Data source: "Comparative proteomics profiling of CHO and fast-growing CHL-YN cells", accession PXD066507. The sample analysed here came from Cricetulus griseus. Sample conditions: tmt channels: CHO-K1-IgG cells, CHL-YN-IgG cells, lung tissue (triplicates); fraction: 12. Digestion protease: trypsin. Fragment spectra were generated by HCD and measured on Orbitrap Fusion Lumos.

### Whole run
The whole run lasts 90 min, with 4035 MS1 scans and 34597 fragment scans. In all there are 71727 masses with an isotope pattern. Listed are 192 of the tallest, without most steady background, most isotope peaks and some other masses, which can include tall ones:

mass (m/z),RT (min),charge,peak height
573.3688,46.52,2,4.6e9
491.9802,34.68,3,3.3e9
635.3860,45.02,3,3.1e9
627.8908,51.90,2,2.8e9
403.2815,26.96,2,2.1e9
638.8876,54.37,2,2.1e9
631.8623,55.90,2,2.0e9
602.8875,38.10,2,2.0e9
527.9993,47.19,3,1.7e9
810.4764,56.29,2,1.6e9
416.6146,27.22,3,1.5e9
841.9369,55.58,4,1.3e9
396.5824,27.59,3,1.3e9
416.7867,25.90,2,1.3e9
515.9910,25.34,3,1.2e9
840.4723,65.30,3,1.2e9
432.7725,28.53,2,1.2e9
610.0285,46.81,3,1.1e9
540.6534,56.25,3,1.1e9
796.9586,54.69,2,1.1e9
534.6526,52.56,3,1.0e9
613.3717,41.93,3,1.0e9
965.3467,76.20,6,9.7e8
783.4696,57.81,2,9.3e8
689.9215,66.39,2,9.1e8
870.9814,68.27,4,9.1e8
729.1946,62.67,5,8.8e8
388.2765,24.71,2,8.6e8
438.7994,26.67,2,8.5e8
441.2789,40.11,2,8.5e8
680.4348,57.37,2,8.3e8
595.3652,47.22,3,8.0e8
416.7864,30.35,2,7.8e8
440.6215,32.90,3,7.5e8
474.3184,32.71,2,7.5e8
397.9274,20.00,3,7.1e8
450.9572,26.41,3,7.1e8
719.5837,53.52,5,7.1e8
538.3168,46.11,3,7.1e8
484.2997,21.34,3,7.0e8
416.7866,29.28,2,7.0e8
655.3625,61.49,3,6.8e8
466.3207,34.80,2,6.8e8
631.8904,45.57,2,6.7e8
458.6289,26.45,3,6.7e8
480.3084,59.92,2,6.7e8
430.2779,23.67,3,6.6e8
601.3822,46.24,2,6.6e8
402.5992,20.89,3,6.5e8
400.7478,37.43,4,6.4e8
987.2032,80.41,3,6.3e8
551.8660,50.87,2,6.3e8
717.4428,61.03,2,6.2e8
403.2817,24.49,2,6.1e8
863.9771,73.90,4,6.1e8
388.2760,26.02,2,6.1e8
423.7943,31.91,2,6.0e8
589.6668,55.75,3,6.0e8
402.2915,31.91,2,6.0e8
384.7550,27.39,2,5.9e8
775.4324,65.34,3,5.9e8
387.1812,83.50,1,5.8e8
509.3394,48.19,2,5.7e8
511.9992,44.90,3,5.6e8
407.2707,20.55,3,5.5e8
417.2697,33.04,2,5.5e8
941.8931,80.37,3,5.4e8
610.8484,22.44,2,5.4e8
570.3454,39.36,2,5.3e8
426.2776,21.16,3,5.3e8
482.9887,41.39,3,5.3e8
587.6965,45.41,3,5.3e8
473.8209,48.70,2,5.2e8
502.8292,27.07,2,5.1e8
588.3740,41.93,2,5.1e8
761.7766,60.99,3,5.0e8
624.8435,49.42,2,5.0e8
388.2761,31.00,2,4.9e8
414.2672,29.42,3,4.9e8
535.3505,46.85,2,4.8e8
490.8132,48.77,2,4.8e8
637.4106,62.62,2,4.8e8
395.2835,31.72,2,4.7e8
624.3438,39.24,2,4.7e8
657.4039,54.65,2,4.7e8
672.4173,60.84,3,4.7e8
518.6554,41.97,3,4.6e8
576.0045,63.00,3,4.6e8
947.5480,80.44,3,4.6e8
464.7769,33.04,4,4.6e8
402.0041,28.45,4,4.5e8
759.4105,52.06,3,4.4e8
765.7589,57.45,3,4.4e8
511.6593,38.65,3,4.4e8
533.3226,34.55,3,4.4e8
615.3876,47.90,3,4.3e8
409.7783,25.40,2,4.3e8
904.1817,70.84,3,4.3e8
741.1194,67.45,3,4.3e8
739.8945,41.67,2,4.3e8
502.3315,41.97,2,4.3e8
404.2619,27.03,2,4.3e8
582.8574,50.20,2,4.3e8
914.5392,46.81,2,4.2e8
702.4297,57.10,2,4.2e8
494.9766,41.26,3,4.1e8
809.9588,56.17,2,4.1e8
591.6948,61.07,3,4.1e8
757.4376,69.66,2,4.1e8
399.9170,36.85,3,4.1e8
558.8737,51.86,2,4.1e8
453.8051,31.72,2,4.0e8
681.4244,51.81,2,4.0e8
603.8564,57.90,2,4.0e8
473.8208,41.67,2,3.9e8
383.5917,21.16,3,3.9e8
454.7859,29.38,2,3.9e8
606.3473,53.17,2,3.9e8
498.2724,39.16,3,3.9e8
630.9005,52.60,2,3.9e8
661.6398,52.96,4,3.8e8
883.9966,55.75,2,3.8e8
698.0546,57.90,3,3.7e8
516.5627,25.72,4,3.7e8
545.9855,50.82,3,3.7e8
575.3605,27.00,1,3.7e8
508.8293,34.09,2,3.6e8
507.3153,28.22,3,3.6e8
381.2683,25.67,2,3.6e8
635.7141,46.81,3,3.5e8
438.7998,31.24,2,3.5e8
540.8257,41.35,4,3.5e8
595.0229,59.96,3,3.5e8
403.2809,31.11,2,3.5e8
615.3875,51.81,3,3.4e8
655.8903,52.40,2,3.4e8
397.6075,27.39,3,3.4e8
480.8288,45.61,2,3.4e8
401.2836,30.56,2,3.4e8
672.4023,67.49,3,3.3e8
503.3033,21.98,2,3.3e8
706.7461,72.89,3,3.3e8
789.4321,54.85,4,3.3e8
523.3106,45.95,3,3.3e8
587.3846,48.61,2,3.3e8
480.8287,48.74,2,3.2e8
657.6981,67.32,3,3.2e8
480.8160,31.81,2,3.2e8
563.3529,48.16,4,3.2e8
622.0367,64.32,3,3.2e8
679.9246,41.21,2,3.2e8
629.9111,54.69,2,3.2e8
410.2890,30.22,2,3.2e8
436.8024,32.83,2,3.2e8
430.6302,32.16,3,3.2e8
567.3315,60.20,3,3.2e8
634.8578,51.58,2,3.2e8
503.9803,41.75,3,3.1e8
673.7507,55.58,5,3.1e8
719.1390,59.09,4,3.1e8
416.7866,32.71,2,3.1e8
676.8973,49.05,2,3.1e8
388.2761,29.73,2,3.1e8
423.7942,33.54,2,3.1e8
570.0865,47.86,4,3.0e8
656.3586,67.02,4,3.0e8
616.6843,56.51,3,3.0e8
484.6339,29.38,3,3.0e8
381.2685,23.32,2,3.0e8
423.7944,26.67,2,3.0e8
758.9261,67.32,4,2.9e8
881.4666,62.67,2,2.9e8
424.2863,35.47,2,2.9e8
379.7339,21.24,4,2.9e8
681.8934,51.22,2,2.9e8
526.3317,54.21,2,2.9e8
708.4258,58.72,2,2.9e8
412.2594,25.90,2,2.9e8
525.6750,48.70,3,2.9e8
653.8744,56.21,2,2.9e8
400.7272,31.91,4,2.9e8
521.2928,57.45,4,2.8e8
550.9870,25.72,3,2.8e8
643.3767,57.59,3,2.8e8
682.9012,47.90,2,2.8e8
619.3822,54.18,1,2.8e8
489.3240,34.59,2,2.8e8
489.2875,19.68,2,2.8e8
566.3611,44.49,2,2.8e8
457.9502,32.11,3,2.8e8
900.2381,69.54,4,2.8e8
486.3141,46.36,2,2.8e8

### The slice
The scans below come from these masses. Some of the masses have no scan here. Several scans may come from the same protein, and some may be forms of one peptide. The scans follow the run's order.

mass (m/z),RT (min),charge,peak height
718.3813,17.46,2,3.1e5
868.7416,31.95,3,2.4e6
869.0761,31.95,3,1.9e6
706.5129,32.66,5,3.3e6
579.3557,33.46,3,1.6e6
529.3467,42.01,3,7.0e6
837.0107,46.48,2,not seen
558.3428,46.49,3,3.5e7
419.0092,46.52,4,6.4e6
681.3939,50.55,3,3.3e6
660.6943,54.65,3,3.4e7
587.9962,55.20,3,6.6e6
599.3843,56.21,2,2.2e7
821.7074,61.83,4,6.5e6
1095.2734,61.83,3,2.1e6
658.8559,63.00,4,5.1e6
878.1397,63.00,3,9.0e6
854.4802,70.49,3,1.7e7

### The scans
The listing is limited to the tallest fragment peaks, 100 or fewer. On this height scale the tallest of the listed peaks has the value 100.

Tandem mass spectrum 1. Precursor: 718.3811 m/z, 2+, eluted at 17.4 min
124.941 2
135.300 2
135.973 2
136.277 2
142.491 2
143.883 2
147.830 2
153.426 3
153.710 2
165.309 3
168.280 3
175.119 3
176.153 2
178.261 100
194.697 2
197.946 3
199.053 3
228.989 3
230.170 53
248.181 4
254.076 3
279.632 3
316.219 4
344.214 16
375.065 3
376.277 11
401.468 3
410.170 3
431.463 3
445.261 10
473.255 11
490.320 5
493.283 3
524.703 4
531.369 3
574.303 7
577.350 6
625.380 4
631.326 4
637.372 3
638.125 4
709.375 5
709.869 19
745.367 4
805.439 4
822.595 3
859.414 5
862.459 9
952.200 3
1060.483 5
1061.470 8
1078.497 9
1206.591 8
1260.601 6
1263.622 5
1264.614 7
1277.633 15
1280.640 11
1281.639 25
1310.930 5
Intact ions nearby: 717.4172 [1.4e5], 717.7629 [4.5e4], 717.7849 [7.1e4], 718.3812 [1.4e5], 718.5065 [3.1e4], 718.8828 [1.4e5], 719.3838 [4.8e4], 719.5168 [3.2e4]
Matched peaks: 376.277 (y1+ +K[+229.1629]) | 490.320 (y2+ +N) | 577.350 (y3+ +S) | 805.439 (y5+ +NN) | 862.459 (y6+ +G) | 344.214 (b1+ +[+229.1629]-N) | 473.255 (b2+ +E) | 574.303 (b3+ +T) | 631.326 (b4+ +G) | 745.367 (b5+ +N) | 859.414 (b6+ +N) | 1060.483 (b8+ +SN) | 316.219 (a1+) | 445.261 (a2+) | 709.375 (p-H2O++) | 709.869 (p-NH3++) | 230.170 (cleaved tag)
Ranked matches:
- [+229.1629]-NETGNNSNK[+229.1629]	0.99

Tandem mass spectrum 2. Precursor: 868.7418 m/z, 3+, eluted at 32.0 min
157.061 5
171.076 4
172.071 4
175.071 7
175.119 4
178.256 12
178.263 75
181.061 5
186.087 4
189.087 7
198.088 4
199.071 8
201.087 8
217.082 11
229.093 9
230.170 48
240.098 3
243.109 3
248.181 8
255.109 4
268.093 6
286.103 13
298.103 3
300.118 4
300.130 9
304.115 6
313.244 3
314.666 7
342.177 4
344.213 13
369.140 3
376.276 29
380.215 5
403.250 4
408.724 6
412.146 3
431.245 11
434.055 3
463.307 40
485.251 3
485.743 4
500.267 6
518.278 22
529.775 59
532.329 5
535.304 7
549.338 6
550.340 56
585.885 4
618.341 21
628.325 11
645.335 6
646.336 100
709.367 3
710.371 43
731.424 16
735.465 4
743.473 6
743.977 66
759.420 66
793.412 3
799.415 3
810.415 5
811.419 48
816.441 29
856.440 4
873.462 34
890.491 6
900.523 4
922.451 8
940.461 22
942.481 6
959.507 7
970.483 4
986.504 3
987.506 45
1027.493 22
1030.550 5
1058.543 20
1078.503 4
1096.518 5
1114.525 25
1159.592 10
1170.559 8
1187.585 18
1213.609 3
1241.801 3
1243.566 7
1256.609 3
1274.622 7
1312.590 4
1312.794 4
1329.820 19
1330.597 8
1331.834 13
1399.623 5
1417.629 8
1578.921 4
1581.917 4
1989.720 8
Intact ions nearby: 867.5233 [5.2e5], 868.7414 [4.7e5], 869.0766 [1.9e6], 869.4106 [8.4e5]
Matched peaks: 376.276 (y1+ +K[+229.1629]) | 463.307 (y2+ +S) | 550.340 (y3+ +S) | 710.371 (y4+ +C[+57.0215]) | 811.419 (y5+ +T) | 940.461 (y6+ +E) | 1027.493 (y7+ +S) | 1114.525 (y8+ +S) | 1243.566 (y9+ +E) | 1330.597 (y10+ +S) | 1417.629 (y11+ +S) | 344.213 (b1+ +[+229.1629]-N) | 431.245 (b2+ +S) | 518.278 (b3+ +S) | 646.336 (b4+ +Q) | 759.420 (b5+ +L) | 816.441 (b6+ +G) | 873.462 (b7+ +G) | 987.506 (b8+ +N) | 1058.543 (b9+ +A) | 1187.585 (b10+ +E) | 1274.622 (b11+ +S) | 532.329 (y3-H2O+) | 793.412 (y5-H2O+) | 922.451 (y6-H2O+) | 1096.518 (y8-H2O+) | 1312.590 (y10-H2O+) | 1399.623 (y11-H2O+) | 500.267 (b3-H2O+) | 628.325 (b4-H2O+) | 799.415 (b6-NH3+) | 856.440 (b7-NH3+) | 970.483 (b8-NH3+) | 1170.559 (b10-NH3+) | 1256.609 (b11-H2O+) | 403.250 (a2+) | 618.341 (a4+) | 731.424 (a5+) | 959.507 (a8+) | 1030.550 (a9+) | 1159.592 (a10+) | 157.061 (internal SS-H2O) | 172.071 (internal GN) | 175.071 (internal SS) | 186.087 (internal NA) | 189.087 (internal ES-CO) | 199.071 (internal ES-H2O) | 201.087 (internal AE) | 217.082 (internal ES) | 229.093 (internal GGN) | 243.109 (internal GNA) | 286.103 (internal ESS-H2O) | 300.130 (internal GGNA) | 304.115 (internal ESS) | 342.177 (internal LGGN) | 230.170 (cleaved tag)
Ranked matches:
- [+229.1629]-NSSQLGGNAESSESSETC[+57.0215]SSK[+229.1629]	0.99

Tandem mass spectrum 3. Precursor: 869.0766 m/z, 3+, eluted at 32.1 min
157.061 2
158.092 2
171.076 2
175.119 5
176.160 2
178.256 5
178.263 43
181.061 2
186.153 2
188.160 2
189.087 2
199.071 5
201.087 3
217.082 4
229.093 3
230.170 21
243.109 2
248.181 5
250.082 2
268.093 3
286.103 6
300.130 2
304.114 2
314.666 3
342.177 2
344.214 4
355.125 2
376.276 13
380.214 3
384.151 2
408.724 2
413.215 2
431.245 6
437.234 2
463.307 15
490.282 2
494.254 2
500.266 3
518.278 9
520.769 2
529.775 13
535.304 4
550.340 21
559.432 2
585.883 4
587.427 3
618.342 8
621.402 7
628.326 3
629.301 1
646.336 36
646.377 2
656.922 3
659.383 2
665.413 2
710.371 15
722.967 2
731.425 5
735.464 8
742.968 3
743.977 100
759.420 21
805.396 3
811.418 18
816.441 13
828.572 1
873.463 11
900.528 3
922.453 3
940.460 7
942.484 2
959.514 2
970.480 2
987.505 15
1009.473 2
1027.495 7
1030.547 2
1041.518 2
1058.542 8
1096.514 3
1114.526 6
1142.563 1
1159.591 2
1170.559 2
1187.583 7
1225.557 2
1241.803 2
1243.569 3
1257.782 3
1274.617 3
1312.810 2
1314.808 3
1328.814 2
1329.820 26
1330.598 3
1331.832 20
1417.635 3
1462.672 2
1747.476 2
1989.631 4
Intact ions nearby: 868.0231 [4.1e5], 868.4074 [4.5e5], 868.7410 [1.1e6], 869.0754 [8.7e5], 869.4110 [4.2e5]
Matched peaks: 376.276 (y1+ +K[+229.1629]) | 463.307 (y2+ +S) | 550.340 (y3+ +S) | 710.371 (y4+ +C[+57.0215]) | 811.418 (y5+ +T) | 940.460 (y6+ +E) | 1027.495 (y7+ +S) | 1114.526 (y8+ +S) | 1243.569 (y9+ +E) | 1330.598 (y10+ +S) | 1417.635 (y11+ +S) | 344.214 (b1+ +[+229.1629]-N) | 431.245 (b2+ +S) | 518.278 (b3+ +S) | 646.336 (b4+ +Q) | 759.420 (b5+ +L) | 816.441 (b6+ +G) | 873.463 (b7+ +G) | 987.505 (b8+ +N) | 1058.542 (b9+ +A) | 1187.583 (b10+ +E) | 1274.617 (b11+ +S) | 922.453 (y6-H2O+) | 1009.473 (y7-H2O+) | 1096.514 (y8-H2O+) | 1225.557 (y9-H2O+) | 500.266 (b3-H2O+) | 628.326 (b4-H2O+) | 970.480 (b8-NH3+) | 1041.518 (b9-NH3+) | 1170.559 (b10-NH3+) | 490.282 (a3+) | 618.342 (a4+) | 731.425 (a5+) | 959.514 (a8+) | 1030.547 (a9+) | 1159.591 (a10+) | 189.087 (internal ES-CO) | 199.071 (internal ES-H2O) | 201.087 (internal AE) | 217.082 (internal ES) | 229.093 (internal GGN) | 243.109 (internal GNA) | 286.103 (internal ESS-H2O) | 300.130 (internal GGNA) | 304.114 (internal ESS) | 342.177 (internal LGGN) | 230.170 (cleaved tag)
Ranked matches:
- [+229.1629]-NSSQLGGNAESSESSETC[+57.0215]SSK[+229.1629] picked at isotope +1	0.99

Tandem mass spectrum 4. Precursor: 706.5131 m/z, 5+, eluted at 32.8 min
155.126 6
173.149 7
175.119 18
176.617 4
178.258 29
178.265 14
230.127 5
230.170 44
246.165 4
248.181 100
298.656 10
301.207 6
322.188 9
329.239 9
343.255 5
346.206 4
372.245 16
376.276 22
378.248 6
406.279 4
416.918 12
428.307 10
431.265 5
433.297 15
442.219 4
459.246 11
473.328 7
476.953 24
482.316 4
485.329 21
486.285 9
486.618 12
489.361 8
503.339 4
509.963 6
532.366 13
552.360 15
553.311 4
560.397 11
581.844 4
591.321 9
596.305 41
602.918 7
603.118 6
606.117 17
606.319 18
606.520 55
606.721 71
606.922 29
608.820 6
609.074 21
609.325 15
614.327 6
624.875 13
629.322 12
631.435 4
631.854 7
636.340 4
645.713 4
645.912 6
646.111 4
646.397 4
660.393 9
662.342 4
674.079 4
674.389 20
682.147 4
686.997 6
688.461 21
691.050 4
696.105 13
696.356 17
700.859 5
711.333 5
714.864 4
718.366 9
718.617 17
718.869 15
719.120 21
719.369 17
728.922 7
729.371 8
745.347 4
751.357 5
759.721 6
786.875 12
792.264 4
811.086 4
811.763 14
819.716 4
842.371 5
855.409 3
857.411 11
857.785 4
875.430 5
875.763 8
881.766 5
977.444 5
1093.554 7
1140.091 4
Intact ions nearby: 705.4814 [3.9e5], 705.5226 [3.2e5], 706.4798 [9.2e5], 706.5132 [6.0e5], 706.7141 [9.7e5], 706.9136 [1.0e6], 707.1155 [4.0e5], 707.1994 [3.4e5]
Matched peaks: no ion series assigned
Ranked matches: none found

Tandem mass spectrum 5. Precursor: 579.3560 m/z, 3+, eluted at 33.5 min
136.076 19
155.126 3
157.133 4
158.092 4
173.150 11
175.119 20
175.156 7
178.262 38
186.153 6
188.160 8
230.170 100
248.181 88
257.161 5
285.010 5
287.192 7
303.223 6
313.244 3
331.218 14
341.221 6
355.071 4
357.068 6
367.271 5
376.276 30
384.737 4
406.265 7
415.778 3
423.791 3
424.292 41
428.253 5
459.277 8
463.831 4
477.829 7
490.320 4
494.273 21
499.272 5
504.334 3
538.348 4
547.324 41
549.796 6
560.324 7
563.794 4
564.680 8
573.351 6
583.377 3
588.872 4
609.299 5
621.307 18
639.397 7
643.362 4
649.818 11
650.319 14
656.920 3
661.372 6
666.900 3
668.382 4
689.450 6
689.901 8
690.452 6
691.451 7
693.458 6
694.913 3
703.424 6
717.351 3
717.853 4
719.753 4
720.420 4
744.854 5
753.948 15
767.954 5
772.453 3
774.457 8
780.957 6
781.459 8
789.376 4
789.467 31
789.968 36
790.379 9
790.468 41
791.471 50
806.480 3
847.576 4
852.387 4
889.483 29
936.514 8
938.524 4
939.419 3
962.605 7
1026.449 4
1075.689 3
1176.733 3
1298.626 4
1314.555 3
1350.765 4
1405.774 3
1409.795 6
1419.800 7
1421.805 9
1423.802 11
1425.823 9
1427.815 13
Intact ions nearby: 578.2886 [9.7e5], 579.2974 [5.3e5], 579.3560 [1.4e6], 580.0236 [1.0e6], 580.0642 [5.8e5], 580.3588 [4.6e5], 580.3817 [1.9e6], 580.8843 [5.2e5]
Matched peaks: 376.276 (y1+ +K[+229.1629]) | 367.271 (y2++ +K[+229.1629]) | 847.576 (y3+ +N) | 424.292 (y3++) | 962.605 (y4+ +D) | 1075.689 (y5+ +L) | 538.348 (y5++) | 1176.733 (y6+ +T) | 588.872 (y6++) | 639.397 (y7++ +T) | 703.424 (y8++ +Q) | 331.218 (b1+ +[+229.1629]-T) | 459.277 (b2+ +Q) | 560.324 (b3+ +T) | 661.372 (b4+ +T) | 774.457 (b5+ +L) | 889.483 (b6+ +D) | 415.778 (y3-NH3++) | 694.913 (y8-NH3++) | 643.362 (b4-H2O+) | 303.223 (a1+) | 573.351 (p-H2O+++) | 230.170 (cleaved tag)
Ranked matches:
- [+229.1629]-TQTTLDNK[+229.1629]K[+229.1629]	0.99

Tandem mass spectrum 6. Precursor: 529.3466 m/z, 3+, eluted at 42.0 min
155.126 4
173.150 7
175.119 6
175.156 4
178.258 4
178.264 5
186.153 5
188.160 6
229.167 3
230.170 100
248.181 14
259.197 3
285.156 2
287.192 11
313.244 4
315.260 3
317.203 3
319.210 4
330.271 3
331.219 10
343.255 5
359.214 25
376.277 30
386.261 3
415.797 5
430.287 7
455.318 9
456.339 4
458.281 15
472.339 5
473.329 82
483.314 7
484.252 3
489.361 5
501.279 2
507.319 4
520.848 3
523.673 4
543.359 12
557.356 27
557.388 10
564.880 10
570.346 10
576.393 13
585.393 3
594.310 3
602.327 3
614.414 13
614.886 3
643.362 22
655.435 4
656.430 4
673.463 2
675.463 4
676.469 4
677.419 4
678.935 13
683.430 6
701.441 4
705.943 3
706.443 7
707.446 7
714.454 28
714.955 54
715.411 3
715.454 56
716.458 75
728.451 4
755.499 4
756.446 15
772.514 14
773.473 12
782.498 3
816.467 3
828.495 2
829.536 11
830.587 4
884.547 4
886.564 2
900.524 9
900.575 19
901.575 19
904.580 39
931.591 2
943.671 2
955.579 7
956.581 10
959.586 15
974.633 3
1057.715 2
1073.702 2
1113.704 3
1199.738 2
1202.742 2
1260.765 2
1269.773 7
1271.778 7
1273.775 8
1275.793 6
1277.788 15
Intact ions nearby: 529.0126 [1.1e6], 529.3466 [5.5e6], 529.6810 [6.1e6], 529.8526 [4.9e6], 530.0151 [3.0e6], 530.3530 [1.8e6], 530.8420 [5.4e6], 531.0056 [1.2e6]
Matched peaks: 376.277 (y1+ +K[+229.1629]) | 473.329 (y2+ +P) | 830.587 (y3+ +K[+229.1629]) | 415.797 (y3++) | 943.671 (y4+ +L) | 472.339 (y4++) | 1057.715 (y5+ +N) | 564.880 (y6++ +A) | 614.414 (y7++ +V) | 359.214 (b1+ +[+229.1629]-E) | 458.281 (b2+ +V) | 643.362 (b4+ +AN) | 756.446 (b5+ +L) | 1113.704 (b6+ +K[+229.1629]) | 557.356 (b6++) | 455.318 (y2-H2O+) | 520.848 (y5-NH3++) | 331.219 (a1+) | 430.287 (a2+) | 728.451 (a5+) | 523.673 (p-NH3+++) | 285.156 (internal VAN) | 585.393 (internal NLK[+229.1629]) | 656.430 (internal ANLK[+229.1629]) | 230.170 (cleaved tag)
Ranked matches:
- [+229.1629]-EVANLK[+229.1629]PK[+229.1629]	0.99

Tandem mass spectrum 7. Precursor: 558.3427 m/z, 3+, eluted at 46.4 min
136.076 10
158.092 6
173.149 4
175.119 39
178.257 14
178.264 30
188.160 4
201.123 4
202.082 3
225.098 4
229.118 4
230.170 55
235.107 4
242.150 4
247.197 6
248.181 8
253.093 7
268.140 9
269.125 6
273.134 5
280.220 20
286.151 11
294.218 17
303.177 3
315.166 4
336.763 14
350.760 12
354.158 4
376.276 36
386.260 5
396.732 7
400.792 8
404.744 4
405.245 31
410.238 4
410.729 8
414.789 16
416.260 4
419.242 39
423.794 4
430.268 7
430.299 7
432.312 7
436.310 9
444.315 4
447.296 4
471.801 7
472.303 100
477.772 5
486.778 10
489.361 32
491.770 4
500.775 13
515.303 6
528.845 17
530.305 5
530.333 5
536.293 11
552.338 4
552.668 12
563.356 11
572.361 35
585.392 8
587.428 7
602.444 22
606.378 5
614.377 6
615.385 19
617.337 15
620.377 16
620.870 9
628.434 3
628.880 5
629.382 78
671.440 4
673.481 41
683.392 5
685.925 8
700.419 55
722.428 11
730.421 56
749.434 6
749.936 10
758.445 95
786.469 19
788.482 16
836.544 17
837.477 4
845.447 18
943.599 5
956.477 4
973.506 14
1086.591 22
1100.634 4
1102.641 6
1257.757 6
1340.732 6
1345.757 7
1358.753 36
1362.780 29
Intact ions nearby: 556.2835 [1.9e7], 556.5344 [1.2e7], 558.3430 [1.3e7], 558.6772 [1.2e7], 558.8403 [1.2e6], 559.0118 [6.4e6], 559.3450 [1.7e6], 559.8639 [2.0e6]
Matched peaks: 175.119 (y1+ +R) | 303.177 (y2+ +Q) | 416.260 (y3+ +I) | 530.305 (y4+ +N) | 617.337 (y5+ +S) | 730.421 (y6+ +L) | 845.447 (y7+ +D) | 973.506 (y8+ +Q) | 1086.591 (y9+ +L) | 587.428 (b1+ +[+229.1629]-K[+229.1629]) | 294.218 (b1++) | 350.760 (b2++ +L) | 414.789 (b3++ +Q) | 943.599 (b4+ +D) | 472.303 (b4++) | 528.845 (b5++ +L) | 572.361 (b6++ +S) | 1257.757 (b7+ +N) | 629.382 (b7++) | 685.925 (b8++ +I) | 158.092 (y1-NH3+) | 286.151 (y2-NH3+) | 956.477 (y8-NH3+) | 563.356 (b6-H2O++) | 620.377 (b7-H2O++) | 620.870 (b7-NH3++) | 552.338 (p-H2O+++) | 552.668 (p-NH3+++) | 315.166 (internal LSN) | 230.170 (cleaved tag)
Ranked matches:
- [+229.1629]-K[+229.1629]LQDLSNIQR	0.99

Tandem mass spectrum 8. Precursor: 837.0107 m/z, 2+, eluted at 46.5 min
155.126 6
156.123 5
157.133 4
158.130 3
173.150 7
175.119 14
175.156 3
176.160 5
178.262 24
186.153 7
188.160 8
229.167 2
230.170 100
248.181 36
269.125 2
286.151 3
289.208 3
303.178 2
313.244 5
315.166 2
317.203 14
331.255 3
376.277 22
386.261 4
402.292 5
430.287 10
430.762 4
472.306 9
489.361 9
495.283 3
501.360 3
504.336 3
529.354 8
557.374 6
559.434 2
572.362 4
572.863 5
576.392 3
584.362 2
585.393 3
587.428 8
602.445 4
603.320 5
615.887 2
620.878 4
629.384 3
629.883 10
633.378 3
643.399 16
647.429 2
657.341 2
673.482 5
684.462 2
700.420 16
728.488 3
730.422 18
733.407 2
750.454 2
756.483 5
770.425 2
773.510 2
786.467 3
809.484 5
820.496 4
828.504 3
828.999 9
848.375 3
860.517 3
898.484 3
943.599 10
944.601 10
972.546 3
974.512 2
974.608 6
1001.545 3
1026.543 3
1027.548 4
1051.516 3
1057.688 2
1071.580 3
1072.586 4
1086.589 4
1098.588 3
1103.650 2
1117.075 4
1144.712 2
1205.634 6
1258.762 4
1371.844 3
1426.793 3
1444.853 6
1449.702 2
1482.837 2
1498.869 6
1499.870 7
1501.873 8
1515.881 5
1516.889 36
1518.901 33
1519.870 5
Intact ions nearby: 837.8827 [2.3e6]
Same neutral mass as scan 7, in a different charge state and at about the same time. The peaks in common include scan 7's b1+, b4+, b6++, b7++, y1+, y2+, y6+ and y9+.
Matched peaks: 175.119 (y1+ +R) | 303.178 (y2+ +Q) | 730.422 (y6+) | 1086.589 (y9+ +LQD) | 587.428 (b1+ +[+229.1629]-K[+229.1629]) | 943.599 (b4+ +LQD) | 572.362 (b6++ +LS) | 629.384 (b7++ +N) | 286.151 (y2-NH3+) | 559.434 (a1+) | 828.504 (p-NH3++) | 230.170 (cleaved tag) | 572.863 (b6++ 13C) | 944.601 (b4+ 13C)
Ranked matches:
- [+229.1629]-K[+229.1629]LQDLSNIQR	0.90

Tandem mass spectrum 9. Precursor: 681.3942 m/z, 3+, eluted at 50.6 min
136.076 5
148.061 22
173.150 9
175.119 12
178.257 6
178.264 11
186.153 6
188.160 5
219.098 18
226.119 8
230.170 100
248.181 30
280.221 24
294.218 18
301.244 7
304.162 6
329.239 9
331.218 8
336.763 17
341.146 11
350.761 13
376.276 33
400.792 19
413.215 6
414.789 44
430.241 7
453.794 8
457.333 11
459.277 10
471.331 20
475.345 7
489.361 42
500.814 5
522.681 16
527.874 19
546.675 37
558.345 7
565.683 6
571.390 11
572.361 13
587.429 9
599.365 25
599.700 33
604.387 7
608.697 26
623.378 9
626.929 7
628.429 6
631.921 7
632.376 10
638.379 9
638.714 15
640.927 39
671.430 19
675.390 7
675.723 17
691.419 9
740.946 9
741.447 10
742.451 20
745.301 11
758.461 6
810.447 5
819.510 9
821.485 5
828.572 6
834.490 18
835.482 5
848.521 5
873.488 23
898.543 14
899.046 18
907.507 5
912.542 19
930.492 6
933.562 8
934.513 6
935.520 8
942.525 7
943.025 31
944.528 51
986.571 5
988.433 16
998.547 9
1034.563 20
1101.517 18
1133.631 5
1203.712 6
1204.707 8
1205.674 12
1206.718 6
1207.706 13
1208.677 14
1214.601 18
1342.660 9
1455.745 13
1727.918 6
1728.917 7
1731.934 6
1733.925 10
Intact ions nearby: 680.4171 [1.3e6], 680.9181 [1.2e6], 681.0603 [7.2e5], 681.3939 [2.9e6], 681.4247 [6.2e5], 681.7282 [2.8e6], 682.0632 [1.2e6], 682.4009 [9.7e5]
Matched peaks: 148.061 (y1+ +E) | 219.098 (y2+ +A) | 745.301 (y7+) | 988.433 (y9+ +SR) | 1101.517 (y10+ +L) | 1214.601 (y11+ +L) | 1342.660 (y12+ +Q) | 1455.745 (y13+ +L) | 587.429 (b1+ +[+229.1629]-K[+229.1629]) | 294.218 (b1++) | 350.761 (b2++ +L) | 828.572 (b3+ +Q) | 414.789 (b3++) | 471.331 (b4++ +L) | 527.874 (b5++ +L) | 571.390 (b6++ +S) | 819.510 (b10++) | 912.542 (b12++ +GE) | 640.927 (b7-NH3++) | 675.390 (p-H2O+++) | 675.723 (p-NH3+++) | 341.146 (internal PQD) | 230.170 (cleaved tag)
Ranked matches:
- [+229.1629]-K[+229.1629]LQLLSRPQDGEAE	0.99

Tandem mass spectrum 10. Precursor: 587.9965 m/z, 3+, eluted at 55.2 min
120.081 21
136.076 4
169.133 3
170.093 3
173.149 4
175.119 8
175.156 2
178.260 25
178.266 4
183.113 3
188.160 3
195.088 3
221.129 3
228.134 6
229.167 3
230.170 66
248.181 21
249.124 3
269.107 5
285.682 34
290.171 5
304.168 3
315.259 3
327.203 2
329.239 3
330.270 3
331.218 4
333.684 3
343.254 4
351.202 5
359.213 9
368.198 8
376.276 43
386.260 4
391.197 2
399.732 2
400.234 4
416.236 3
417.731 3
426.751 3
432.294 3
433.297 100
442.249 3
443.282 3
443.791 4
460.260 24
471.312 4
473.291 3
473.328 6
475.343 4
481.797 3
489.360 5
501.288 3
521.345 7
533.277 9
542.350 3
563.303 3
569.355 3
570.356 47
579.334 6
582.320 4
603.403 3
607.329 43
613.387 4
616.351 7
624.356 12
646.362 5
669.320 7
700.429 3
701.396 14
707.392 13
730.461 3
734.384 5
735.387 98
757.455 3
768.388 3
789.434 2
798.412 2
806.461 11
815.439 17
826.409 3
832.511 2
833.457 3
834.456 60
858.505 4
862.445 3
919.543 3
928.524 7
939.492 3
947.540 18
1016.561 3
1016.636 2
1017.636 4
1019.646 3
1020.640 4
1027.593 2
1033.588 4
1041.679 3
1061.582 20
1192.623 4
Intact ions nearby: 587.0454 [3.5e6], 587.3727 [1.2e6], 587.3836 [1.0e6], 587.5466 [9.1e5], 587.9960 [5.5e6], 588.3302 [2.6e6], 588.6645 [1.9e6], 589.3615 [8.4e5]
Matched peaks: 376.276 (y1+ +K[+229.1629]) | 433.297 (y2+ +G) | 570.356 (y3+ +H) | 285.682 (y3++) | 701.396 (y4+ +M) | 351.202 (y4++) | 815.439 (y5+ +N) | 928.524 (y6+ +L) | 1027.593 (y7+ +V) | 359.213 (b1+ +[+229.1629]-E) | 460.260 (b2+ +T) | 607.329 (b3+ +F) | 735.387 (b4+ +Q) | 834.456 (b5+ +V) | 947.540 (b6+ +L) | 1061.582 (b7+ +N) | 1192.623 (b8+ +M) | 798.412 (y5-NH3+) | 442.249 (b2-H2O+) | 331.218 (a1+) | 579.334 (a3+) | 707.392 (a4+) | 806.461 (a5+) | 919.543 (a6+) | 1033.588 (a7+) | 582.320 (p-NH3+++) | 195.088 (internal HG) | 221.129 (internal TF-CO) | 228.134 (internal QV) | 249.124 (internal TF) | 269.107 (internal MH) | 327.203 (internal VLN) | 120.081 (imm. F) | 230.170 (cleaved tag)
Ranked matches:
- [+229.1629]-ETFQVLNMHGK[+229.1629]	0.99

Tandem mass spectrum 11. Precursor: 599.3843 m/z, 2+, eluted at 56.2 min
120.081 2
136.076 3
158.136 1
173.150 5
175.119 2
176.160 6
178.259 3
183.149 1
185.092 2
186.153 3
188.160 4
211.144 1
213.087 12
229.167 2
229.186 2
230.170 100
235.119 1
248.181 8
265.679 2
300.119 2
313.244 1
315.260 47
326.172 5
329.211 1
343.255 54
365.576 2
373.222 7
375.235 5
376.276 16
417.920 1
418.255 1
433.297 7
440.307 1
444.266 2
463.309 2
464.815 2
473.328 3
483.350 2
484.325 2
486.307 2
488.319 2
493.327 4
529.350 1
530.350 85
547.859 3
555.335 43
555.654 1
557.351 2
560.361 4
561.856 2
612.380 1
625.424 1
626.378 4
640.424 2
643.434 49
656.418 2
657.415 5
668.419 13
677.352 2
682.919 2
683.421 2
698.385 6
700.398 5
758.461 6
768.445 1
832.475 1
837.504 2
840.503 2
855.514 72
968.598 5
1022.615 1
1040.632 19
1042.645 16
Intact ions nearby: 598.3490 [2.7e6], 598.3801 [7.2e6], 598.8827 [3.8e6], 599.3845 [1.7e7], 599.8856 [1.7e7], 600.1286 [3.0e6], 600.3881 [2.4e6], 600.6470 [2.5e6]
Matched peaks: 376.276 (y1+ +K[+229.1629]) | 433.297 (y2+ +G) | 530.350 (y3+ +P) | 643.434 (y4+ +L) | 758.461 (y5+ +D) | 855.514 (y6+ +P) | 343.255 (b1+ +[+229.1629]-L) | 440.307 (b2+ +P) | 555.335 (b3+ +D) | 668.419 (b4+ +L) | 625.424 (y4-H2O+) | 837.504 (y6-H2O+) | 315.260 (a1+) | 640.424 (a4+) | 183.149 (internal LP-CO) | 185.092 (internal PD-CO) | 211.144 (internal LP) | 213.087 (internal PD) | 326.172 (internal PDL) | 230.170 (cleaved tag)
Ranked matches:
- [+229.1629]-LPDLPGK[+229.1629]	0.99

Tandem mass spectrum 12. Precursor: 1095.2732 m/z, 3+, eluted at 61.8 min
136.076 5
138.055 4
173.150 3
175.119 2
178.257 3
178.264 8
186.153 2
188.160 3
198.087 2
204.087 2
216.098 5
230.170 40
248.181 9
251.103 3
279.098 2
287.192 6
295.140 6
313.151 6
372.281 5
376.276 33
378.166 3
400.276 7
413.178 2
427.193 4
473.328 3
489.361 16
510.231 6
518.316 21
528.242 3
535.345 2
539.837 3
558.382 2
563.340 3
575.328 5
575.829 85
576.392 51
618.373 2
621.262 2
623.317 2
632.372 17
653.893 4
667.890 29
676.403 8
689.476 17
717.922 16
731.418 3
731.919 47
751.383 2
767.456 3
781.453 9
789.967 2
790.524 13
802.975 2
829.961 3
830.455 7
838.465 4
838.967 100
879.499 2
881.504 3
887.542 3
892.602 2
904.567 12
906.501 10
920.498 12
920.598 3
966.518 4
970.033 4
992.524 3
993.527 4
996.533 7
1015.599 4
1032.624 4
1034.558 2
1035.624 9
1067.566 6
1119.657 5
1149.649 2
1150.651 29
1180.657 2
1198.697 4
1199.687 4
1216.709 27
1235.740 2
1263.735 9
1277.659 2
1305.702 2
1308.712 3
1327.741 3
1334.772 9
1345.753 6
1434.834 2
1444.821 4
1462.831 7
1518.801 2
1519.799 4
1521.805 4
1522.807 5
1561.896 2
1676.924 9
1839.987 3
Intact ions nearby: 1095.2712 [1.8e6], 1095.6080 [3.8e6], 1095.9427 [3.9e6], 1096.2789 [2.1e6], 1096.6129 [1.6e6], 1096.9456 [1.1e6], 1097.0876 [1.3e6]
Matched peaks: 376.276 (y1+ +K[+229.1629]) | 489.361 (y2+ +L) | 576.392 (y3+ +S) | 689.476 (y4+ +I) | 790.524 (y5+ +T) | 904.567 (y6+ +N) | 1032.624 (y7+ +Q) | 1119.657 (y8+ +S) | 1216.709 (y9+ +P) | 1345.753 (y10+ +E) | 1444.821 (y11+ +V) | 287.192 (b1+ +[+229.1629]-G) | 400.276 (b2+ +I) | 563.340 (b3+ +Y) | 920.598 (b4+ +K[+229.1629]) | 1035.624 (b5+ +D) | 518.316 (b5++) | 1150.651 (b6+ +D) | 575.829 (b6++) | 1263.735 (b7+ +I) | 632.372 (b7++) | 1334.772 (b8+ +A) | 667.890 (b8++) | 1462.831 (b9+ +Q) | 731.919 (b9++) | 1561.896 (b10+ +V) | 781.453 (b10++) | 1676.924 (b11+ +D) | 838.967 (b11++) | 1839.987 (b12+ +Y) | 920.498 (b12++) | 970.033 (b13++ +V) | 1034.558 (b14++ +E) | 558.382 (y3-H2O+) | 887.542 (y6-NH3+) | 1015.599 (y7-NH3+) | 1198.697 (y9-H2O+) | 1199.687 (y9-NH3+) | 1327.741 (y10-H2O+) | 966.518 (y15-H2O++) | 829.961 (b11-H2O++) | 830.455 (b11-NH3++) | 372.281 (a2+) | 535.345 (a3+) | 892.602 (a4+) | 1235.740 (a7+) | 1434.834 (a9+) | 198.087 (internal SQ-H2O) | 216.098 (internal SQ) | 251.103 (internal DY-CO) | 279.098 (internal DY) | 295.140 (internal PSQ-H2O) | 313.151 (internal PSQ) | 378.166 (internal VDY) | 427.193 (internal PSQN) | 528.242 (internal PSQNT) | 751.383 (internal YK[+229.1629]DD) | 136.076 (imm. Y) | 230.170 (cleaved tag)
Ranked matches:
- [+229.1629]-GIYK[+229.1629]DDIAQVDYVEPSQNTISLK[+229.1629]	0.99

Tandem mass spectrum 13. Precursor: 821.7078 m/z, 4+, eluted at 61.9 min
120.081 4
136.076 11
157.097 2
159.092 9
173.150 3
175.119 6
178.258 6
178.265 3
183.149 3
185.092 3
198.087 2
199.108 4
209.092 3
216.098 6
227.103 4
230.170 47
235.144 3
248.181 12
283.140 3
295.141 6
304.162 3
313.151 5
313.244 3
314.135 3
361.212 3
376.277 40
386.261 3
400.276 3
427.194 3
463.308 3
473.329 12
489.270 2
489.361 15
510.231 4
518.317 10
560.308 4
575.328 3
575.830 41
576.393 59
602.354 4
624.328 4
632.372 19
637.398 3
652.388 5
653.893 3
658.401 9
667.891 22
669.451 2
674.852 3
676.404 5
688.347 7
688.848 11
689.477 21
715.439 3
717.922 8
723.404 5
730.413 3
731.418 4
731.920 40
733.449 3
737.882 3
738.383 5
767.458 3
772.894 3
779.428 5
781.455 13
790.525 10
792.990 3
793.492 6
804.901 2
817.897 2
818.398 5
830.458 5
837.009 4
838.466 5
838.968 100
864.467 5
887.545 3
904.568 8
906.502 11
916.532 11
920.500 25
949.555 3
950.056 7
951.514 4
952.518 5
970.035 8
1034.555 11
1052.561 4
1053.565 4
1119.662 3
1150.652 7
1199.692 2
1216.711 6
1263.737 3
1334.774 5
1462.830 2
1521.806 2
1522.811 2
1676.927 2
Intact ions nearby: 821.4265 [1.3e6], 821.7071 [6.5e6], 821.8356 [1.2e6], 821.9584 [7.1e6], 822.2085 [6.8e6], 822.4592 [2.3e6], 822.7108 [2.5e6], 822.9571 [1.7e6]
The same neutral mass as scan 12, at another charge and at about the same time. Shared peaks include that scan's y1+, y2+, y3+, y4+, y5+, y6+, y8+ and y9+.
Matched peaks: 376.277 (y1+ +K[+229.1629]) | 489.361 (y2+ +L) | 576.393 (y3+ +S) | 689.477 (y4+ +I) | 790.525 (y5+ +T) | 904.568 (y6+ +N) | 1119.662 (y8+ +SQ) | 1216.711 (y9+ +P) | 400.276 (b2+ +[+229.1629]-GI) | 518.317 (b5++ +YK[+229.1629]D) | 1150.652 (b6+ +D) | 575.830 (b6++) | 1263.737 (b7+ +I) | 632.372 (b7++) | 1334.774 (b8+ +A) | 667.891 (b8++) | 1462.830 (b9+ +Q) | 731.920 (b9++) | 781.455 (b10++ +V) | 1676.927 (b11+ +D) | 838.968 (b11++) | 920.500 (b12++ +Y) | 970.035 (b13++ +V) | 1034.555 (b14++ +E) | 887.545 (y6-NH3+) | 1199.692 (y9-NH3+) | 723.404 (b9-NH3++) | 830.458 (b11-NH3++) | 157.097 (internal PS-CO) | 185.092 (internal PS) | 198.087 (internal SQ-H2O) | 199.108 (internal EP-CO) | 209.092 (internal EP-H2O) | 216.098 (internal SQ) | 227.103 (internal EP) | 295.141 (internal PSQ-H2O) | 313.151 (internal PSQ) | 314.135 (internal EPS) | 427.194 (internal PSQN) | 136.076 (imm. Y) | 230.170 (cleaved tag)
Ranked matches:
- [+229.1629]-GIYK[+229.1629]DDIAQVDYVEPSQNTISLK[+229.1629]	0.99

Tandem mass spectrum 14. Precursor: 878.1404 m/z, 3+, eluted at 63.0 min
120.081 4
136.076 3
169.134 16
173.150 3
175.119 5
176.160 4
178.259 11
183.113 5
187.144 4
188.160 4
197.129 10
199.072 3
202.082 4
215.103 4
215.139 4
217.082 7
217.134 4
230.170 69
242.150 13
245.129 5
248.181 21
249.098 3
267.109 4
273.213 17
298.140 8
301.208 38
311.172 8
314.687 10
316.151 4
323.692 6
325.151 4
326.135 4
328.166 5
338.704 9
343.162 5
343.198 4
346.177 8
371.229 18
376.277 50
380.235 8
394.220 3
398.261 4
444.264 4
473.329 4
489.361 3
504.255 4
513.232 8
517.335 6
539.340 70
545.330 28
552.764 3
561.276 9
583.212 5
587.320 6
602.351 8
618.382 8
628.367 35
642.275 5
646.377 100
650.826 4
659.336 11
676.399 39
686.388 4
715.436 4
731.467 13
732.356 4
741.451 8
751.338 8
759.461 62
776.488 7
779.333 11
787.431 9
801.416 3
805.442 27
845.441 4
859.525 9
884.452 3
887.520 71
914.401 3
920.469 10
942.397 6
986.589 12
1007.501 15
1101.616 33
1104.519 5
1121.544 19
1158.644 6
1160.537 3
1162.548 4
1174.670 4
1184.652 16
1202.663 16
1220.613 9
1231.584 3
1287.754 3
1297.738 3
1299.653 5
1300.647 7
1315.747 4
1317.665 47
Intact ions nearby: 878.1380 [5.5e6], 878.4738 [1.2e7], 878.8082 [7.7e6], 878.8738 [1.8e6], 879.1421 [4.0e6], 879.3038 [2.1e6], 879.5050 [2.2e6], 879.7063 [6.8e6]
Matched peaks: 376.277 (y1+ +K[+229.1629]) | 539.340 (y2+ +Y) | 676.399 (y3+ +H) | 338.704 (y3++) | 805.442 (y4+ +E) | 920.469 (y5+ +D) | 1007.501 (y6+ +S) | 504.255 (y6++) | 1121.544 (y7+ +N) | 561.276 (y7++) | 1220.613 (y8+ +V) | 1317.665 (y9+ +P) | 659.336 (y9++) | 301.208 (b1+ +[+229.1629]-A) | 398.261 (b2+ +P) | 545.330 (b3+ +F) | 646.377 (b4+ +T) | 759.461 (b5+ +L) | 887.520 (b6+ +Q) | 986.589 (b7+ +V) | 1101.616 (b8+ +D) | 1202.663 (b9+ +T) | 1315.747 (b10+ +L) | 787.431 (y4-H2O+) | 394.220 (y4-H2O++) | 1104.519 (y7-NH3+) | 552.764 (y7-NH3++) | 1299.653 (y9-H2O+) | 1300.647 (y9-NH3+) | 650.826 (y9-NH3++) | 628.367 (b4-H2O+) | 741.451 (b5-H2O+) | 1184.652 (b9-H2O+) | 1297.738 (b10-H2O+) | 273.213 (a1+) | 517.335 (a3+) | 618.382 (a4+) | 731.467 (a5+) | 859.525 (a6+) | 1174.670 (a9+) | 1287.754 (a10+) | 169.134 (internal PV-CO) | 187.144 (internal TL-CO) | 197.129 (internal PV) | 199.072 (internal DT-H2O) | 202.082 (internal NS) | 215.103 (internal VD) | 215.139 (internal TL) | 217.082 (internal DT) | 217.134 (internal PF-CO) | 242.150 (internal LQ) | 245.129 (internal PF) | 249.098 (internal EH-H2O) | 267.109 (internal EH) | 298.140 (internal VDT-H2O) | 311.172 (internal PVN) | 316.151 (internal VDT) | 328.166 (internal PFT-H2O) | 343.162 (internal QVD) | 343.198 (internal TLQ) | 346.177 (internal PFT) | 513.232 (internal PVNSD) | 587.320 (internal PFTLQ) | 642.275 (internal PVNSDE) | 686.388 (internal PFTLQV) | 120.081 (imm. F) | 136.076 (imm. Y) | 230.170 (cleaved tag)
Ranked matches:
- [+229.1629]-APFTLQVDTLPVNSDEHYK[+229.1629]	0.99

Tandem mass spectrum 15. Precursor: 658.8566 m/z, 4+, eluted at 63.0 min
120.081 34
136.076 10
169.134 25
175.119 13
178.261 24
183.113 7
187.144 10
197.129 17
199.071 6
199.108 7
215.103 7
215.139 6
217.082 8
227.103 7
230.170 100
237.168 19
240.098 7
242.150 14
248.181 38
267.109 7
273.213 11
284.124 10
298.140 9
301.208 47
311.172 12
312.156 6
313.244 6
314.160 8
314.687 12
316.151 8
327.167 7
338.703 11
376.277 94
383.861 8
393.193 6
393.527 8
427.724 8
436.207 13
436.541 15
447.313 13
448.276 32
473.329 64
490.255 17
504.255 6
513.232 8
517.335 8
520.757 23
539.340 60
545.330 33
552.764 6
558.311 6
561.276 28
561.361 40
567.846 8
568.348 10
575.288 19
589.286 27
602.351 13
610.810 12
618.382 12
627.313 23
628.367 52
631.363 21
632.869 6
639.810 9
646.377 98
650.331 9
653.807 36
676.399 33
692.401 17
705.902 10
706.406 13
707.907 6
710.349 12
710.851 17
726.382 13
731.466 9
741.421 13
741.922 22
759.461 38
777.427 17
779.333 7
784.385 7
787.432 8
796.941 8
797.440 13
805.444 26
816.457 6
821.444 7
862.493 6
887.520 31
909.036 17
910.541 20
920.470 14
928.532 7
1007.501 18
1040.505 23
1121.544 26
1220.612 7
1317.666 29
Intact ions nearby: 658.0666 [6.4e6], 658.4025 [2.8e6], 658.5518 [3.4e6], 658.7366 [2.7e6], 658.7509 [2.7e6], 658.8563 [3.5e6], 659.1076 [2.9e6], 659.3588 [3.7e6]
The same neutral mass as scan 14, in a different charge state and at about the same time. Recurring here: scan 14's y4+, y5+, y6+, y6++, y7+, y7++, y8+ and y9+.
Matched peaks: 376.277 (y1+ +K[+229.1629]) | 539.340 (y2+ +Y) | 676.399 (y3+ +H) | 338.703 (y3++) | 805.444 (y4+ +E) | 920.470 (y5+ +D) | 1007.501 (y6+ +S) | 504.255 (y6++) | 1121.544 (y7+ +N) | 561.276 (y7++) | 1220.612 (y8+ +V) | 610.810 (y8++) | 1317.666 (y9+ +P) | 301.208 (b1+ +[+229.1629]-A) | 545.330 (b3+ +PF) | 646.377 (b4+ +T) | 759.461 (b5+ +L) | 887.520 (b6+ +Q) | 787.432 (y4-H2O+) | 552.764 (y7-NH3++) | 650.331 (y9-H2O++) | 628.367 (b4-H2O+) | 273.213 (a1+) | 517.335 (a3+) | 618.382 (a4+) | 731.466 (a5+) | 169.134 (internal PV-CO) | 187.144 (internal TL-CO) | 197.129 (internal PV) | 199.071 (internal DT-H2O) | 215.103 (internal VD) | 215.139 (internal TL) | 217.082 (internal DT) | 242.150 (internal LQ) | 267.109 (internal EH) | 298.140 (internal VDT-H2O) | 311.172 (internal PVN) | 316.151 (internal VDT) | 513.232 (internal PVNSD) | 120.081 (imm. F) | 136.076 (imm. Y) | 230.170 (cleaved tag)
Ranked matches:
- [+229.1629]-APFTLQVDTLPVNSDEHYK[+229.1629]	0.99

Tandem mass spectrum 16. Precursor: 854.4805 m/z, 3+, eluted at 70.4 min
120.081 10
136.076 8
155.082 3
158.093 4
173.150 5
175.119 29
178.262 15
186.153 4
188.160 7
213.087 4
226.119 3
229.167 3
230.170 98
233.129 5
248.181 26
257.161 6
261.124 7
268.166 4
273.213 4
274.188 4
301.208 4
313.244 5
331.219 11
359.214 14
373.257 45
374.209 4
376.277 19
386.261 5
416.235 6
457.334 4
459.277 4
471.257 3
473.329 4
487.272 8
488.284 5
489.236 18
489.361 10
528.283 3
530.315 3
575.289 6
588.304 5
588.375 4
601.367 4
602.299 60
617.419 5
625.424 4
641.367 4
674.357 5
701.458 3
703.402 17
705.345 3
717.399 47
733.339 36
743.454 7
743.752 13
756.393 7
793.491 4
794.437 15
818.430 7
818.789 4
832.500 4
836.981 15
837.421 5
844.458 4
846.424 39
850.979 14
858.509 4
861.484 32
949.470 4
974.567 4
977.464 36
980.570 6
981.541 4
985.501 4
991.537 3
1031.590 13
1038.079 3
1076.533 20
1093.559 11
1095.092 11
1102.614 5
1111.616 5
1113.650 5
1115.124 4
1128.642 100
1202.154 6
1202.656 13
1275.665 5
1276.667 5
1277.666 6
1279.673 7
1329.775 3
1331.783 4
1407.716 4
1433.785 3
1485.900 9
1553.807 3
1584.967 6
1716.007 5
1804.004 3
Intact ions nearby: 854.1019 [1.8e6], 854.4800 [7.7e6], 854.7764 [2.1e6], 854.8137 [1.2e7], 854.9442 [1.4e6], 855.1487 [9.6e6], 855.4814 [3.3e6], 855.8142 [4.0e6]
Matched peaks: 175.119 (y1+ +R) | 274.188 (y2+ +V) | 373.257 (y3+ +V) | 488.284 (y4+ +D) | 601.367 (y5+ +L) | 861.484 (y7+ +PY) | 974.567 (y8+ +L) | 1031.590 (y9+ +G) | 1128.642 (y10+ +P) | 1485.900 (y11+ +K[+229.1629]) | 743.454 (y11++) | 1584.967 (y12+ +V) | 1716.007 (y13+ +M) | 858.509 (y13++) | 980.570 (y15++ +ML) | 1038.079 (y16++ +D) | 359.214 (b1+ +[+229.1629]-E) | 416.235 (b2+ +G) | 487.272 (b3+ +A) | 602.299 (b4+ +D) | 733.339 (b5+ +M) | 846.424 (b6+ +L) | 977.464 (b7+ +M) | 1076.533 (b8+ +V) | 1433.785 (b9+ +K[+229.1629]) | 717.399 (b9++) | 794.437 (b11++ +PG) | 850.979 (b12++ +L) | 1095.092 (b16++) | 158.093 (y1-NH3+) | 257.161 (y2-NH3+) | 471.257 (y4-NH3+) | 374.209 (y6-NH3++) | 844.458 (y7-NH3+) | 1111.616 (y10-NH3+) | 331.219 (a1+) | 459.277 (a3+) | 705.345 (a5+) | 818.430 (a6+) | 949.470 (a7+) | 155.082 (internal PG) | 233.129 (internal PY-CO) | 261.124 (internal PY) | 268.166 (internal PGL) | 457.334 (internal VK[+229.1629]) | 489.236 (internal PYLD) | 528.283 (internal PGLPY) | 588.304 (internal PYLDV) | 588.375 (internal MVK[+229.1629]) | 625.424 (internal K[+229.1629]PGL) | 641.367 (internal PGLPYL) | 701.458 (internal LMVK[+229.1629]) | 136.076 (imm. Y) | 230.170 (cleaved tag)
Ranked matches:
- [+229.1629]-EGADMLMVK[+229.1629]PGLPYLDVVR	0.99

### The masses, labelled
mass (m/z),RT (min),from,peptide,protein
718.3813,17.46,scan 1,[+229.1629]-NETGNNSNK[+229.1629],Cnot10
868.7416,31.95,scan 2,[+229.1629]-NSSQLGGNAESSESSETC[+57.0215]SSK[+229.1629],Cnot10
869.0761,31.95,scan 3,[+229.1629]-NSSQLGGNAESSESSETC[+57.0215]SSK[+229.1629] picked at isotope +1,Cnot10
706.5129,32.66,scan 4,unknown,-
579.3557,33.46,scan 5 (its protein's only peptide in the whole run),[+229.1629]-TQTTLDNK[+229.1629]K[+229.1629],Uimc1 (rests on one peptide)
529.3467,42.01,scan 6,[+229.1629]-EVANLK[+229.1629]PK[+229.1629],Supt5h
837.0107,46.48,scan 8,[+229.1629]-K[+229.1629]LQDLSNIQR,"PZP, alpha-2-macroglobulin like (A0A8C2MXY6)"
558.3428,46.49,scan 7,[+229.1629]-K[+229.1629]LQDLSNIQR,"PZP, alpha-2-macroglobulin like (A0A8C2MXY6)"
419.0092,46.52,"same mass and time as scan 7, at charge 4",[+229.1629]-K[+229.1629]LQDLSNIQR,"PZP, alpha-2-macroglobulin like (A0A8C2MXY6)"
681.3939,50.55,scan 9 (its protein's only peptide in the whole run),[+229.1629]-K[+229.1629]LQLLSRPQDGEAE,Nrm (rests on one peptide)
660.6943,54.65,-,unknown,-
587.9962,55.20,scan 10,[+229.1629]-ETFQVLNMHGK[+229.1629],Supt5h
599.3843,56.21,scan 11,[+229.1629]-LPDLPGK[+229.1629],"PZP, alpha-2-macroglobulin like (A0A8C2MXY6)"
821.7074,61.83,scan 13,[+229.1629]-GIYK[+229.1629]DDIAQVDYVEPSQNTISLK[+229.1629],Supt5h
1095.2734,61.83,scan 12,[+229.1629]-GIYK[+229.1629]DDIAQVDYVEPSQNTISLK[+229.1629],Supt5h
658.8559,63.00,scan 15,[+229.1629]-APFTLQVDTLPVNSDEHYK[+229.1629],"PZP, alpha-2-macroglobulin like (A0A8C2MXY6)"
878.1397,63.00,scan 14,[+229.1629]-APFTLQVDTLPVNSDEHYK[+229.1629],"PZP, alpha-2-macroglobulin like (A0A8C2MXY6)"
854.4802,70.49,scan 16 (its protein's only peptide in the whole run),[+229.1629]-EGADMLMVK[+229.1629]PGLPYLDVVR,Alad (rests on one peptide)

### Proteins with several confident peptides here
- Scans 1, 2 and 3: 2 peptides of CCR4-NOT transcription complex subunit 10 (Cnot10, A0A8C2N239). These scans cover residues 190-198 and 487-507 of its 744 residues.
- Scans 6, 10, 12 and 13: 3 peptides of Transcription elongation factor SPT5 (Supt5h, A0A9J7GLD6). These scans cover residues 269-276, 284-306 and 556-566 of its 1085 residues.
- Scans 7, 8, 11, 14 and 15: 3 peptides of PZP, alpha-2-macroglobulin like (LOC100761806, A0A8C2MXY6). These scans cover residues 1306-1312, 1341-1359 and 1398-1407 of its 1476 residues.